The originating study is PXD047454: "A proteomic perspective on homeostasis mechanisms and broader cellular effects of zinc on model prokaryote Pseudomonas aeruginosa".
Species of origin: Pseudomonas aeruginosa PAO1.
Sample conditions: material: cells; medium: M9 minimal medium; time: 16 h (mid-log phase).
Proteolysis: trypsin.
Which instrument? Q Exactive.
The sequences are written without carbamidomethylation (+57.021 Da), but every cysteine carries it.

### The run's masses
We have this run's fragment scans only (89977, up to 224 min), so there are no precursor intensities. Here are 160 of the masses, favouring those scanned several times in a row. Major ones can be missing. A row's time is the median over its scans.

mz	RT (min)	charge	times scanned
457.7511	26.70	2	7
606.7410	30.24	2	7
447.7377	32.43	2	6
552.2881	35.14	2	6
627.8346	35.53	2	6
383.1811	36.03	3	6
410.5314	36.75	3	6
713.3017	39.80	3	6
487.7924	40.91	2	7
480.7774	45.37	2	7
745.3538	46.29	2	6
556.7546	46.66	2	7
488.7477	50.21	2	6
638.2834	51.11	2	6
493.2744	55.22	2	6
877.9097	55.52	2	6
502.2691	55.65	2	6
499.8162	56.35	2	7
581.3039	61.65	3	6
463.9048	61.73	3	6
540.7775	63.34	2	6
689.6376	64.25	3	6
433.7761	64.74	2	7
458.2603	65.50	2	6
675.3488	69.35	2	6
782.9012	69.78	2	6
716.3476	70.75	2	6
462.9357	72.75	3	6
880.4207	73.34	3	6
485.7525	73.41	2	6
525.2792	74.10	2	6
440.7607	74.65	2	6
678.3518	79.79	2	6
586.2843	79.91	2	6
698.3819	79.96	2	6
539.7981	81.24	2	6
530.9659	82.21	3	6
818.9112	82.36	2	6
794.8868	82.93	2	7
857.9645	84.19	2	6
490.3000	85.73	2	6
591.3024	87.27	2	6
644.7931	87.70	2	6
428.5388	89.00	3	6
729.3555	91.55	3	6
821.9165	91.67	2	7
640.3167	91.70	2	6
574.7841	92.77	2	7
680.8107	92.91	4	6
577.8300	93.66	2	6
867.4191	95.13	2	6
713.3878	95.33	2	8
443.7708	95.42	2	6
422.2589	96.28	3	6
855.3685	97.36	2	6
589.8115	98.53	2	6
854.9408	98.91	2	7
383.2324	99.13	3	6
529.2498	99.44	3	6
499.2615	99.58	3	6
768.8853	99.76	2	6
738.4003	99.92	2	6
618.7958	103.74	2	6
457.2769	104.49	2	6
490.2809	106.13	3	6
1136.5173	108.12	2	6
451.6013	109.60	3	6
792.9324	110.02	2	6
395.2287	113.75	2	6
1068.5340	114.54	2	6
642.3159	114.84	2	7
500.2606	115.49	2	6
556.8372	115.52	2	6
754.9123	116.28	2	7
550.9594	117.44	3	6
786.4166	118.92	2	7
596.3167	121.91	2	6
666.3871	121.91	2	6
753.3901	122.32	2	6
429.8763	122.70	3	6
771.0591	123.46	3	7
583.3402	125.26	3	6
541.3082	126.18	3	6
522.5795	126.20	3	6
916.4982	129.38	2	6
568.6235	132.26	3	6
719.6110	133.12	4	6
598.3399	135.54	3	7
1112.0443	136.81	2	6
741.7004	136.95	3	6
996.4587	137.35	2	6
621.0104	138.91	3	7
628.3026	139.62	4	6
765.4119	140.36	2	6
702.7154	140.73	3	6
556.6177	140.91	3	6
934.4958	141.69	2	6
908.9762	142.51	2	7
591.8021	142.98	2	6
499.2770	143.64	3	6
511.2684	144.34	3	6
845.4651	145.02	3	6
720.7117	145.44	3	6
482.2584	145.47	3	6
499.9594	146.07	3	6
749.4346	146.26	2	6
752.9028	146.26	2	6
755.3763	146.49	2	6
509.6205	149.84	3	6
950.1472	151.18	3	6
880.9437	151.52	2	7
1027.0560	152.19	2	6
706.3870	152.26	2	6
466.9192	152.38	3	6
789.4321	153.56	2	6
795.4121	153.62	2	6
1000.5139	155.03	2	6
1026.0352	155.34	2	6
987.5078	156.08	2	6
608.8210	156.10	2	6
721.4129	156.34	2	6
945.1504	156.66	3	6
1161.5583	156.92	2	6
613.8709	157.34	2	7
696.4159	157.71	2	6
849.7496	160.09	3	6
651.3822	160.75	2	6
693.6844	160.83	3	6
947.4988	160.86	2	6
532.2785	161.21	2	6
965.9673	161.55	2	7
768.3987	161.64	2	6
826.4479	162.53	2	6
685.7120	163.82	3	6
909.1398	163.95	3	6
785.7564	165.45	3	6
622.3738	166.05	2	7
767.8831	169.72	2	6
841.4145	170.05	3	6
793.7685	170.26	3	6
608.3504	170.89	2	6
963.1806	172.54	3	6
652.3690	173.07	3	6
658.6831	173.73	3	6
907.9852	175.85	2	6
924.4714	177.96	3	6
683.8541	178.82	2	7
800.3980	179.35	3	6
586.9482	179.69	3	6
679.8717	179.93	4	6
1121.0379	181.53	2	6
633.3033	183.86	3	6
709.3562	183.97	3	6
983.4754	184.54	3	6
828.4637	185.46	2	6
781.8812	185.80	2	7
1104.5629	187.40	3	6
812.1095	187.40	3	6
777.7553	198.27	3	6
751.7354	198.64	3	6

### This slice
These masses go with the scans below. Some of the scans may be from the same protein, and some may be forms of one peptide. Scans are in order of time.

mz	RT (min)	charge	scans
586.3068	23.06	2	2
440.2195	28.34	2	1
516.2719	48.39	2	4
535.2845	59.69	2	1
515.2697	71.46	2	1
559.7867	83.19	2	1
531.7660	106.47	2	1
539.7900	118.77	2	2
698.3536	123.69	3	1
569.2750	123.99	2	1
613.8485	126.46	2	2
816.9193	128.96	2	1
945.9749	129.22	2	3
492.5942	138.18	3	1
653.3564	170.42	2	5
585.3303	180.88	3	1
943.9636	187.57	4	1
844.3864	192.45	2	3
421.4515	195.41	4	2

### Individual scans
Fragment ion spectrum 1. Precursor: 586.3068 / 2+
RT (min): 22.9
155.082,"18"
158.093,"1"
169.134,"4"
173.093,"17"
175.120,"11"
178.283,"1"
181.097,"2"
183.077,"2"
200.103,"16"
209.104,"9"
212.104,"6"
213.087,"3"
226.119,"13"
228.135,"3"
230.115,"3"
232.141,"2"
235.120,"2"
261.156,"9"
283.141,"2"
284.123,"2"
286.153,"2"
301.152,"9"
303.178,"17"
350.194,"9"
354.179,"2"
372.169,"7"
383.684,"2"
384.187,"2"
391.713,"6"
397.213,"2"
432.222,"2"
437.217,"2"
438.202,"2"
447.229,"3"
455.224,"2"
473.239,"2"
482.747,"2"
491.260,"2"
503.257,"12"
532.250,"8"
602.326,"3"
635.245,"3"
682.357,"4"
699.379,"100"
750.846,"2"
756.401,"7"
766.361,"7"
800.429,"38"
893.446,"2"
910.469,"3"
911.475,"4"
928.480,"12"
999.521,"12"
Peaks accounted for: y1 at 175.12; y2 at 303.18; y3 at 432.22; y4 at 503.26; y5 at 602.33; y6 at 699.38; y6++ at 350.19; y7 at 800.43; y8 at 928.48; y9 at 999.52; b2 at 173.09; b5 at 473.24; y1-NH3 at 158.09; y2-NH3 at 286.15; y6-NH3 at 682.36; y7-H2O++ at 391.71; y8-H2O at 910.47; y9-H2O++ at 491.26; b2-H2O at 155.08; b3-H2O at 226.12; b4-H2O at 354.18; b5-H2O at 455.22; int. AQ at 200.10; int. QT-H2O at 212.10; int. QT at 230.12; int. TAQ-H2O at 283.14; int. TAQ at 301.15
Plausible peptides:
  ATAQTPVAEQR 99%

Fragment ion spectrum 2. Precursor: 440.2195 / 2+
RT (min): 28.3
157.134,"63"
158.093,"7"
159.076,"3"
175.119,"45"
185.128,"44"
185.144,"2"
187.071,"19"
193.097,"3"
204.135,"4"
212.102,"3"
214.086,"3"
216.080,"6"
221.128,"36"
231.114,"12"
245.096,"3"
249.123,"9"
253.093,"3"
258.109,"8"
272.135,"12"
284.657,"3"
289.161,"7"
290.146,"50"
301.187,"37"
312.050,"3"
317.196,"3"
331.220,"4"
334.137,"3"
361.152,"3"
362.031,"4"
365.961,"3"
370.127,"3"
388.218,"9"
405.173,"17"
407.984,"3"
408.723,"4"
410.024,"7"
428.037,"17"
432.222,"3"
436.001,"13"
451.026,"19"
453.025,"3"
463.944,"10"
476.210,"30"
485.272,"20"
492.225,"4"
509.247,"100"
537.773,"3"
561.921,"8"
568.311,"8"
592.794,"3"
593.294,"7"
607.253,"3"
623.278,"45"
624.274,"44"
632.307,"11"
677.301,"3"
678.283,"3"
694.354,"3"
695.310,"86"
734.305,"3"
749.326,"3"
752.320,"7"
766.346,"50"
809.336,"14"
Peaks accounted for: y1 at 175.12; y2 at 289.16; y4 at 509.25; y5 at 624.27; y6 at 695.31; y7 at 766.35; b2 at 185.13; y1-NH3 at 158.09; y2-NH3 at 272.14; y4-NH3 at 492.23; y5-NH3 at 607.25; y6-H2O at 677.30; y6-NH3 at 678.28; y7-NH3 at 749.33; a2 at 157.13; int. AD-CO at 159.08; int. AD at 187.07
Plausible peptides:
  LAADGYNR 99%
Likely interfering peptide: AGEFADDR [z=2] - b3 at 258.11; y2 at 290.15; b4 at 405.17; b5 at 476.21; y5 at 623.28; y6 at 752.32

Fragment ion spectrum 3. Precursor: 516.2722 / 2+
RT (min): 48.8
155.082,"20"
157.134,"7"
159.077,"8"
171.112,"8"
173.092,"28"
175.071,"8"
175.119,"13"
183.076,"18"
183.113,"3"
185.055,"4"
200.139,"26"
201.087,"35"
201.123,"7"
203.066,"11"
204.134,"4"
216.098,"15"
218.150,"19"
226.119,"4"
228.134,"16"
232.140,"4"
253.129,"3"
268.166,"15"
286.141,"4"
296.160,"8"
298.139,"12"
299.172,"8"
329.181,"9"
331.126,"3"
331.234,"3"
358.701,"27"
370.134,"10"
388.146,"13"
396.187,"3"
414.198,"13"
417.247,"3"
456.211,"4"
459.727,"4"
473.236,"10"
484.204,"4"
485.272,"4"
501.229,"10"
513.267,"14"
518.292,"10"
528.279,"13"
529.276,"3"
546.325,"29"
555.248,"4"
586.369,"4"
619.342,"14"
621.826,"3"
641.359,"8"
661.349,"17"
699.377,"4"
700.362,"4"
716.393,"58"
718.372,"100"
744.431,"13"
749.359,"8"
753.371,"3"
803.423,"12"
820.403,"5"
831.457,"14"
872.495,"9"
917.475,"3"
Peaks accounted for: y2 at 218.15; y3 at 331.23; y5 at 546.33; y6 at 661.35; y7 at 718.37; y8 at 831.46; b2 at 201.09; y2-H2O at 200.14; y2-NH3 at 201.12; y7-H2O at 700.36; b2-H2O at 183.08; b3-H2O at 296.16; a2 at 173.09; int. IGD at 286.14; int. NIA at 299.17; int. TNI at 329.18; int. DTN at 331.13; int. GDTN at 388.15
Plausible peptides:
  EAIGDTNIAK 99%

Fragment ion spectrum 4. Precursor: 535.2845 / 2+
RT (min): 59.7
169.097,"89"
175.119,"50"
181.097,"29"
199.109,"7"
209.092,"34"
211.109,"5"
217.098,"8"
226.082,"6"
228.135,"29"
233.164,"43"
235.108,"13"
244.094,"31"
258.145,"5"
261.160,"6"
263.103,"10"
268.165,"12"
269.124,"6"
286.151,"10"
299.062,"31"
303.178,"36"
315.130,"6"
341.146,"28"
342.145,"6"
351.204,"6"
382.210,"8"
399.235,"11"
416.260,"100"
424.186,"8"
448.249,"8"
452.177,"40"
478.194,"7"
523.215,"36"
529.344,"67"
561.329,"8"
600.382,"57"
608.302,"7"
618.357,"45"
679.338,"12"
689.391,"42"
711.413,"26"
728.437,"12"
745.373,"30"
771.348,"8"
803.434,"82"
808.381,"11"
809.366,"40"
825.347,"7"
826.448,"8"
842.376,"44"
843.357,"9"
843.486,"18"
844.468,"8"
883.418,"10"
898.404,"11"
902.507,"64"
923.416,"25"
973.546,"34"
Peaks accounted for: y1 at 175.12; y2 at 303.18; y3 at 416.26; y4 at 529.34; y5 at 600.38; y6 at 728.44; y2-NH3 at 286.15; y3-NH3 at 399.24; y6-NH3 at 711.41; b2-H2O at 209.09; b4-H2O at 452.18; b5-H2O at 523.22; a2 at 199.11; int. DQA at 315.13; int. PDQ at 341.15
Plausible peptides:
  EPDQAILQR 99%

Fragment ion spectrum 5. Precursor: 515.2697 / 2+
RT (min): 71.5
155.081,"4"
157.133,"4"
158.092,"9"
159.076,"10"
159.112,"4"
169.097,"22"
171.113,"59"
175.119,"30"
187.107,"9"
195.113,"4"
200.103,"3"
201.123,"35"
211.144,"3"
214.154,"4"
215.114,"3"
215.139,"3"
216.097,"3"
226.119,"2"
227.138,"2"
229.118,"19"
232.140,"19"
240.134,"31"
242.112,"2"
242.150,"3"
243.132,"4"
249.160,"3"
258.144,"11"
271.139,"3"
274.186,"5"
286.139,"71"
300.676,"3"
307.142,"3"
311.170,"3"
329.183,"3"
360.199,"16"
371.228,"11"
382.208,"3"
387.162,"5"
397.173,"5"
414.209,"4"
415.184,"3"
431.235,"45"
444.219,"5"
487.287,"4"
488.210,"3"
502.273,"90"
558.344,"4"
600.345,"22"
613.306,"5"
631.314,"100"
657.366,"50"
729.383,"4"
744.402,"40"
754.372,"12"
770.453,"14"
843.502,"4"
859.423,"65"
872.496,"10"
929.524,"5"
Peaks accounted for: y1 at 175.12; y2 at 232.14; y3 at 360.20; y4 at 431.24; y5 at 502.27; y6 at 631.31; y7 at 744.40; y8 at 859.42; b2 at 171.11; b3 at 286.14; y1-NH3 at 158.09; y2-NH3 at 215.11; y4-NH3 at 414.21; y6-H2O at 613.31; a3 at 258.14; int. AQ at 200.10; int. LD-CO at 201.12; int. LE-CO at 215.14; int. LD at 229.12; int. LE at 243.13; int. AAQ at 271.14
Plausible peptides:
  GLDLEAAQGR 99%
Likely interfering peptide: VSALGPGGLTR [z=2] - b2 at 187.11; b4 at 371.23; y6 at 600.35; y7 at 657.37; y8 at 770.45

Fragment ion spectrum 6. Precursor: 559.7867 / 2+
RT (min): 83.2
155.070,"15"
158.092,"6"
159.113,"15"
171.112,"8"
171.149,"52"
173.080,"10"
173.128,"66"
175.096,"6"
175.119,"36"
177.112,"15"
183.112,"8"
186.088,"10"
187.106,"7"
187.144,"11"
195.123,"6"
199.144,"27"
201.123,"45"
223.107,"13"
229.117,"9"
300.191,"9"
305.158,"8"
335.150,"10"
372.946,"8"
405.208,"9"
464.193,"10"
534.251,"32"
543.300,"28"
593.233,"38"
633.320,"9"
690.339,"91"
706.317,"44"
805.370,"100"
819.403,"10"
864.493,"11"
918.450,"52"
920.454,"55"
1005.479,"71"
Peaks accounted for: y1 at 175.12; y3 at 405.21; y4 at 534.25; y5 at 633.32; y6 at 690.34; y7 at 805.37; y8 at 918.45; y9 at 1005.48; b2 at 201.12; y1-NH3 at 158.09; b2-H2O at 183.11; a2 at 173.13; int. ID at 229.12
Plausible peptides:
  ISIDGVETER 99%

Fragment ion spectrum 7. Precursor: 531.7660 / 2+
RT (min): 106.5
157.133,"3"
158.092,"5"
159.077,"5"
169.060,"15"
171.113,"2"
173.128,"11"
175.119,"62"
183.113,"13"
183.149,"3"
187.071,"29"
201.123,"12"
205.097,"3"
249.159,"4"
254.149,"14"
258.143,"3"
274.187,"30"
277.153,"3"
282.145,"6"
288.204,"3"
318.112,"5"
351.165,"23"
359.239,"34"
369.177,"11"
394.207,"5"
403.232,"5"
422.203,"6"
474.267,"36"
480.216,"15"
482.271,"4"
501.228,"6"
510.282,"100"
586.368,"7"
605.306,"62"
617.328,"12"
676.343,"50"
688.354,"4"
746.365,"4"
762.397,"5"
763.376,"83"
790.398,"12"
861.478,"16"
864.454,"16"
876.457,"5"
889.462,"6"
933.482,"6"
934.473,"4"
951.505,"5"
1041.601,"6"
Peaks accounted for: y1 at 175.12; y2 at 288.20; y3 at 359.24; y4 at 474.27; y5 at 605.31; y6 at 676.34; y7 at 763.38; y8 at 876.46; y9 at 933.48; b2 at 187.07; y1-NH3 at 158.09; b2-H2O at 169.06; b3-H2O at 282.15; b4-H2O at 369.18; a2 at 159.08; int. GL at 171.11; int. LS-CO at 173.13; int. LS-H2O at 183.11; int. LS at 201.12; int. GLS at 258.14; int. AMD at 318.11
Plausible peptides:
  EGLSAMDALR 99%

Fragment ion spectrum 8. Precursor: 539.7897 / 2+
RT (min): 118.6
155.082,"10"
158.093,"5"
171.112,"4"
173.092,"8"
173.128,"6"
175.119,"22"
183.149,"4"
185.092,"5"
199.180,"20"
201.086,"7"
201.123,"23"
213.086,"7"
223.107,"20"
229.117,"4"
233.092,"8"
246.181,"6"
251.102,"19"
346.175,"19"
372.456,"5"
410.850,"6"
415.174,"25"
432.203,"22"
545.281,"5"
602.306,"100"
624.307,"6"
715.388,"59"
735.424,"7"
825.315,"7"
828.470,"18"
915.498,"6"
Peaks accounted for: y1 at 175.12; y3 at 432.20; y4 at 545.28; y5 at 602.31; y6 at 715.39; y7 at 828.47; y8 at 915.50; b2 at 251.10; y1-NH3 at 158.09; y3-NH3 at 415.17; b2-H2O at 233.09; b3-H2O at 346.18; a2 at 223.11; int. IG at 171.11; int. SI-CO at 173.13; int. SI at 201.12
Plausible peptides:
  YSIIGLPCR 99%

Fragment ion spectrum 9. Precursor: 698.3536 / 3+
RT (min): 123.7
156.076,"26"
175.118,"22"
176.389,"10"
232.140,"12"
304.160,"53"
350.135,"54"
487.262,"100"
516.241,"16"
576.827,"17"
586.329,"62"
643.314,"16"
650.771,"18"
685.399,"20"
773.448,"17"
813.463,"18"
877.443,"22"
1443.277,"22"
Peaks accounted for: y1 at 175.12; y4 at 487.26; y5 at 586.33; y6 at 685.40; y7 at 813.46
Plausible peptides:
  IKDYILAGDCMQVVPSQR 90%

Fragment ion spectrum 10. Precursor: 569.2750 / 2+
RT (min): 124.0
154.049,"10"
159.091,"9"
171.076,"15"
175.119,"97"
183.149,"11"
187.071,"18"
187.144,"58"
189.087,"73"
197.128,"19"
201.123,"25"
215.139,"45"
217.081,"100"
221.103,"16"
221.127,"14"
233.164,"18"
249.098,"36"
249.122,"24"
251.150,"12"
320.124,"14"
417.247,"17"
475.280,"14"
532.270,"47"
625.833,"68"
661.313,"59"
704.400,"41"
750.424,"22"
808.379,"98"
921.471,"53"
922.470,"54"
Peaks accounted for: y1 at 175.12; y3 at 417.25; y4 at 532.27; y5 at 661.31; y6 at 808.38; y7 at 921.47; b2 at 217.08; a2 at 189.09; y7 13C at 922.47
Plausible peptides:
  SELFEDLER 99%

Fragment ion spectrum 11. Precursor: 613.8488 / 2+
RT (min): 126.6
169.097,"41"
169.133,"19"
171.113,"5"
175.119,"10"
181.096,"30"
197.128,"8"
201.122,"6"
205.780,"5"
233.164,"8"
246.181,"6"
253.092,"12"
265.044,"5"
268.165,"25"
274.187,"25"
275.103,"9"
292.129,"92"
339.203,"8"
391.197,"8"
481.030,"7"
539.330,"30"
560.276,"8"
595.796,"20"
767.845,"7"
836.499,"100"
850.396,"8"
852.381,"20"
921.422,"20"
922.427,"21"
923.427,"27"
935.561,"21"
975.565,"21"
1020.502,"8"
Peaks accounted for: y1 at 175.12; y5 at 539.33; y8 at 836.50; y9 at 935.56; b2 at 292.13; b3 at 391.20; b2-NH3 at 275.10; int. VP-CO at 169.13; int. GL at 171.11; int. VP at 197.13; int. TV at 201.12; int. PGL at 268.17
Plausible peptides:
  YQVPTVPGLPR 90%

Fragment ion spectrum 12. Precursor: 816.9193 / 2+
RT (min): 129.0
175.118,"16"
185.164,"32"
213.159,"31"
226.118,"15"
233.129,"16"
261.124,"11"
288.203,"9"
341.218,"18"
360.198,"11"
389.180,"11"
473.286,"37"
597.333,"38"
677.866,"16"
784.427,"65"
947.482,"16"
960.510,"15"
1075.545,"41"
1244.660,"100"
Peaks accounted for: y1 at 175.12; y3 at 360.20; y4 at 473.29; y7 at 784.43; y8 at 947.48; y11 at 1244.66; b2 at 261.12; b3 at 389.18; y12-H2O++ at 677.87; a2 at 233.13; int. PQ at 226.12
Plausible peptides:
  YPQPSLYPVDIGQR 99%

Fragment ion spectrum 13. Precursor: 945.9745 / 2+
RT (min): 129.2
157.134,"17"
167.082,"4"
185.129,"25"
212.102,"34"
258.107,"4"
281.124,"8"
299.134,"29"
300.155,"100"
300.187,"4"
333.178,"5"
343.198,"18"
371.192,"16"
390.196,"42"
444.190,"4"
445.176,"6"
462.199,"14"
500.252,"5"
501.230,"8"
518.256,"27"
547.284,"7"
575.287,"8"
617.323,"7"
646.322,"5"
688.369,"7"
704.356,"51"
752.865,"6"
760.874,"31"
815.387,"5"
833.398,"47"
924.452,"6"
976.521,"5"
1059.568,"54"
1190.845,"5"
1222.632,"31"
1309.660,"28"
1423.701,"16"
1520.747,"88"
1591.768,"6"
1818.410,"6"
Peaks accounted for: y3 at 333.18; y4 at 390.20; y5 at 518.26; y6 at 617.32; y7 at 704.36; y8 at 833.40; y10 at 1059.57; y11 at 1222.63; y12 at 1309.66; y13 at 1423.70; y14 at 1520.75; y14++ at 760.87; b2 at 185.13; b3 at 300.16; b4 at 371.19; y5-H2O at 500.25; y5-NH3 at 501.23; y8-H2O at 815.39; y12-H2O++ at 646.32; a2 at 157.13; a4 at 343.20; int. PN at 212.10; int. ADA at 258.11; int. PNS-H2O at 281.12; int. PNS at 299.13; int. PNSY at 462.20; int. PNSYLL at 688.37
Plausible peptides:
  LADAPNSYLLESVQGGEK 99%

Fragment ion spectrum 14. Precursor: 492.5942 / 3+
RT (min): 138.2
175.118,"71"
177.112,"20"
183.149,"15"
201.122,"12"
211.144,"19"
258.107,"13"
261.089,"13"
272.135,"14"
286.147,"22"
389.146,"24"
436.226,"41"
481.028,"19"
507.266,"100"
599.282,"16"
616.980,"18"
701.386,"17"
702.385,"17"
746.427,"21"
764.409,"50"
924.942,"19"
Peaks accounted for: y1 at 175.12; y3 at 436.23; y4 at 507.27; y7 at 764.41; b2 at 261.09; b3 at 389.15; b5 at 599.28; y2-NH3 at 272.14; int. PI-CO at 183.15; int. IS at 201.12; int. PI at 211.14; int. EQ at 258.11
Plausible peptides:
  MEQPIISGIAFNR 99%

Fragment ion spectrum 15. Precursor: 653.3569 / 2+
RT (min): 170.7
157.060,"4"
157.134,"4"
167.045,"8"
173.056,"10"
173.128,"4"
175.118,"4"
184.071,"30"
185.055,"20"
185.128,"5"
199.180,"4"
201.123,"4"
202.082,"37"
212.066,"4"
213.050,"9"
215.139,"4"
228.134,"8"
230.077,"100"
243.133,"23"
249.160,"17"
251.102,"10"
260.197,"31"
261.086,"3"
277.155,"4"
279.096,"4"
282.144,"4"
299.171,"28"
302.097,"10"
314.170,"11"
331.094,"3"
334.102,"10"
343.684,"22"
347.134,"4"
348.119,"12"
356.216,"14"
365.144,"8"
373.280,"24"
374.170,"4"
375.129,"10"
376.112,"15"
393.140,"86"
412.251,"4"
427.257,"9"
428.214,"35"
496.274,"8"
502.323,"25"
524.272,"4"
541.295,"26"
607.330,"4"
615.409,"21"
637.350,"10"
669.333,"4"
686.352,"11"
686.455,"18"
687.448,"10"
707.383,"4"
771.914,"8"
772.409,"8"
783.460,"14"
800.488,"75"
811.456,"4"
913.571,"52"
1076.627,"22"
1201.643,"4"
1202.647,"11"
Peaks accounted for: y2 at 260.20; y3 at 373.28; y4 at 502.32; y5 at 615.41; y7 at 800.49; y8 at 913.57; y9 at 1076.63; b2 at 230.08; b3 at 393.14; y7-NH3 at 783.46; b2-H2O at 212.07; b2-NH3 at 213.05; b3-H2O at 375.13; b3-NH3 at 376.11; a2 at 202.08; a3 at 365.14; int. AL-CO at 157.13; int. AL at 185.13; int. LE-CO at 215.14; int. LN at 228.13; int. LE at 243.13; int. YL-CO at 249.16; int. DY-CO at 251.10; int. YL at 277.16; int. DY at 279.10; int. LNA at 299.17; int. ALE at 314.17; int. LEI at 356.22; int. ALEI at 427.26; int. NALE at 428.21
Plausible peptides:
  NDYLNALEILK 99%

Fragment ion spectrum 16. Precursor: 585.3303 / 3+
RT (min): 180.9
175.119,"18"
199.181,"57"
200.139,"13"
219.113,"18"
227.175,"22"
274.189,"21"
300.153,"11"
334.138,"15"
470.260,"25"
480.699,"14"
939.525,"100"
Peaks accounted for: y1 at 175.12; y8 at 939.53; y8++ at 470.26; b2 at 227.18; a2 at 199.18; int. AF at 219.11; int. LAD at 300.15; int. DAF at 334.14
Plausible peptides:
  LLADAFALPAFQHLAR 60%

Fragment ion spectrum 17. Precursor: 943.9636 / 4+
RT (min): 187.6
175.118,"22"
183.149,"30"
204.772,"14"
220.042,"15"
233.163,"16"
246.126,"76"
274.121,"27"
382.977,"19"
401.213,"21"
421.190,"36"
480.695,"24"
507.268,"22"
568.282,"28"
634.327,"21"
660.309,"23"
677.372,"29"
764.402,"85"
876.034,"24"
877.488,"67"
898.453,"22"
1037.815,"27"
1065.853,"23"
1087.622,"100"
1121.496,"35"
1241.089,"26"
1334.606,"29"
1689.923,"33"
Relative to scan 14, the neutral mass is about 2297.06 Da heavier. Shared peaks include scan 14's y1, y4 and y7.
Peaks accounted for: y1 at 175.12; y4 at 507.27; y6 at 677.37; y7 at 764.40; y8 at 877.49; y10 at 1087.62; b8 at 898.45; b11-H2O++ at 568.28; b24-H2O++ at 1334.61
Plausible peptides:
  VLHSFQEGPGTLITIDDEEESMEQPIISGIAFNR 60%

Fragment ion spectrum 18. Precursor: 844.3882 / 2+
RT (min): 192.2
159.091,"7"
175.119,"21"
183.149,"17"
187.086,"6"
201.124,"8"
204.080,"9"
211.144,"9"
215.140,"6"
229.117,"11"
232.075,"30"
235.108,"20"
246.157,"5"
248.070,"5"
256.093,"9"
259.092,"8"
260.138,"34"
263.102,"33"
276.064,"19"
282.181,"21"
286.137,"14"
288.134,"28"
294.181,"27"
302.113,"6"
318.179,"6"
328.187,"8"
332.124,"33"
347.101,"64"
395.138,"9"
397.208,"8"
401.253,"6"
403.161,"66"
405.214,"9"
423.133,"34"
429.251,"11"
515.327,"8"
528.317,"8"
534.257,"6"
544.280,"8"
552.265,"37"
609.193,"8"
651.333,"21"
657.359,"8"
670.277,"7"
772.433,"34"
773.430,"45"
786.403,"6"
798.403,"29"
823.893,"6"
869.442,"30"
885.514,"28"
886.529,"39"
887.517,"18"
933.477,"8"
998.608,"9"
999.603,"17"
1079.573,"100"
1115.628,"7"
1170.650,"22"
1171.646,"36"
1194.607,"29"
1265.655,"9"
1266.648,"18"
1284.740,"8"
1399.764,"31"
Peaks accounted for: y2 at 294.18; y4 at 552.27; y5 at 651.33; y6 at 798.40; y7 at 869.44; y9 at 1079.57; y10 at 1194.61; y11 at 1265.66; b2 at 263.10; b3 at 423.13; b5 at 609.19; y3-H2O at 405.21; y4-H2O at 534.26; a2 at 235.11; a3 at 395.14; int. PLA at 282.18; int. AFV at 318.18; int. DCA at 347.10; int. ADPL at 397.21; int. PLAF at 429.25; int. PLAFV at 528.32; int. PLAFVE at 657.36
Plausible peptides:
  FDCADPLAFVEEFK 99%
Likely interfering peptide: TWDLGDIIGAEGVLAR [z=2] - y1 at 175.12; y2 at 246.16; b2 at 288.13; b3 at 403.16; y5 at 515.33; y8 at 772.43; y9 at 885.51; y12 at 1170.65

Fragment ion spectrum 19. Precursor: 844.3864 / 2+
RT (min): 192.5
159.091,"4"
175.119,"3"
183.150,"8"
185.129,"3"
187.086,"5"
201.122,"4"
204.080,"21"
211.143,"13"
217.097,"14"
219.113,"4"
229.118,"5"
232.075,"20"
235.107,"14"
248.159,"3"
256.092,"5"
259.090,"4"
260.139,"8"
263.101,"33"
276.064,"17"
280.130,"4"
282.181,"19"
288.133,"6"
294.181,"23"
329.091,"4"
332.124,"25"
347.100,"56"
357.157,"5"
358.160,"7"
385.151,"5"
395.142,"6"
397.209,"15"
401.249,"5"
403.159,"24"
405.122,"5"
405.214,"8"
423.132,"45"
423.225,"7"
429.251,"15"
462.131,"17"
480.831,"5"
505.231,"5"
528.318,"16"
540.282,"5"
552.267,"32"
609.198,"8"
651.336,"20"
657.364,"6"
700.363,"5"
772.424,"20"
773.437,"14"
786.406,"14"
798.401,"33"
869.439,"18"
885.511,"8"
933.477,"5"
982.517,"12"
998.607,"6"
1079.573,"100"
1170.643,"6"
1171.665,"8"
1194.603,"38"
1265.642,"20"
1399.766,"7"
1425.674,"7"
Same precursor as scan 18 and at about the same time. Shared peaks include scan 18's y2, y4, y5, y6, y7, y9, y10 and y11.
Peaks accounted for: y2 at 294.18; y3 at 423.23; y4 at 552.27; y5 at 651.34; y6 at 798.40; y7 at 869.44; y8 at 982.52; y9 at 1079.57; y10 at 1194.60; y11 at 1265.64; y12 at 1425.67; b2 at 263.10; b3 at 423.13; b5 at 609.20; y3-H2O at 405.21; b3-H2O at 405.12; a2 at 235.11; a3 at 395.14; int. PL-CO at 183.15; int. LA at 185.13; int. VE-CO at 201.12; int. CA-CO at 204.08; int. PL at 211.14; int. AF at 219.11; int. VE at 229.12; int. CA at 232.08; int. EE at 259.09; int. DC at 276.06; int. PLA at 282.18; int. DCA at 347.10; int. VEE at 358.16; int. ADPL at 397.21; int. PLAF at 429.25; int. DCAD at 462.13; int. FVEE at 505.23; int. PLAFV at 528.32; int. PLAFVE at 657.36
Plausible peptides:
  FDCADPLAFVEEFK 99%

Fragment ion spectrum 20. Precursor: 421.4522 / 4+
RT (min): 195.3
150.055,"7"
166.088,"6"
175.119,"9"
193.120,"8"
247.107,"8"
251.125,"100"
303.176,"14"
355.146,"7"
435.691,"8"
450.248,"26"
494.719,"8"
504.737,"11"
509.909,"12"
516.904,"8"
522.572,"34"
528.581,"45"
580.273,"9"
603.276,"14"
Peaks accounted for: none made
Plausible peptides: not identified

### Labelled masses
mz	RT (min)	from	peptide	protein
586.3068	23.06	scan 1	ATAQTPVAEQR	Probable glutathione S-transferase (Q9I645)
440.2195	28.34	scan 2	LAADGYNR	trpE
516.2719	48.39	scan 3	EAIGDTNIAK	lysC
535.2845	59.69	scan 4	EPDQAILQR	Probable glutathione S-transferase (Q9I645)
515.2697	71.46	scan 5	GLDLEAAQGR	trpE
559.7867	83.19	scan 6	ISIDGVETER	trpE
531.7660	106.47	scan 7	EGLSAMDALR	trpE
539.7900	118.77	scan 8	YSIIGLPCR	trpE
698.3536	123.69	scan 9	IKDYILAGDCMQVVPSQR	trpE
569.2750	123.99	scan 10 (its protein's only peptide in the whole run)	SELFEDLER	Probable lipase (G3XCU7) (rests on one peptide)
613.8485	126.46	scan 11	YQVPTVPGLPR	trpE
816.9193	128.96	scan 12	YPQPSLYPVDIGQR	Probable glutathione S-transferase (Q9I645)
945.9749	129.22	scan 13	LADAPNSYLLESVQGGEK	trpE
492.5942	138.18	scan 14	MEQPIISGIAFNR	lysC
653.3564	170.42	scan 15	NDYLNALEILK	lysC
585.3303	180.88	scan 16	LLADAFALPAFQHLAR (uncertain)	Probable glutathione S-transferase (Q9I645), if the peptide is right
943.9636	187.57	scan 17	VLHSFQEGPGTLITIDDEEESMEQPIISGIAFNR (uncertain)	lysC, if the peptide is right
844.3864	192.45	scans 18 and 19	FDCADPLAFVEEFK	trpE
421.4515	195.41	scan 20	unassigned	-

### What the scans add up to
- Scans 1, 4 and 12: 3 peptides of Probable glutathione S-transferase (PA0473, Q9I645). These scans cover residues 77-90, 126-134 and 212-222 of its 249 residues. Scan 16 may belong here too.
- Scans 2, 5, 6, 7, 8, 9, 11, 13, 18 and 19: 9 peptides of Anthranilate synthase component 1 (trpE, P20580). These scans cover residues 9-16, 37-54, 58-66, 78-101, 104-114, 204-213, 233-250 and 383-392 of its 492 residues.
- Scans 3, 14 and 15: 3 peptides of Aspartokinase (lysC, O69077). These scans cover residues 249-261, 314-324 and 334-343 of its 412 residues. Scan 17 may belong here too.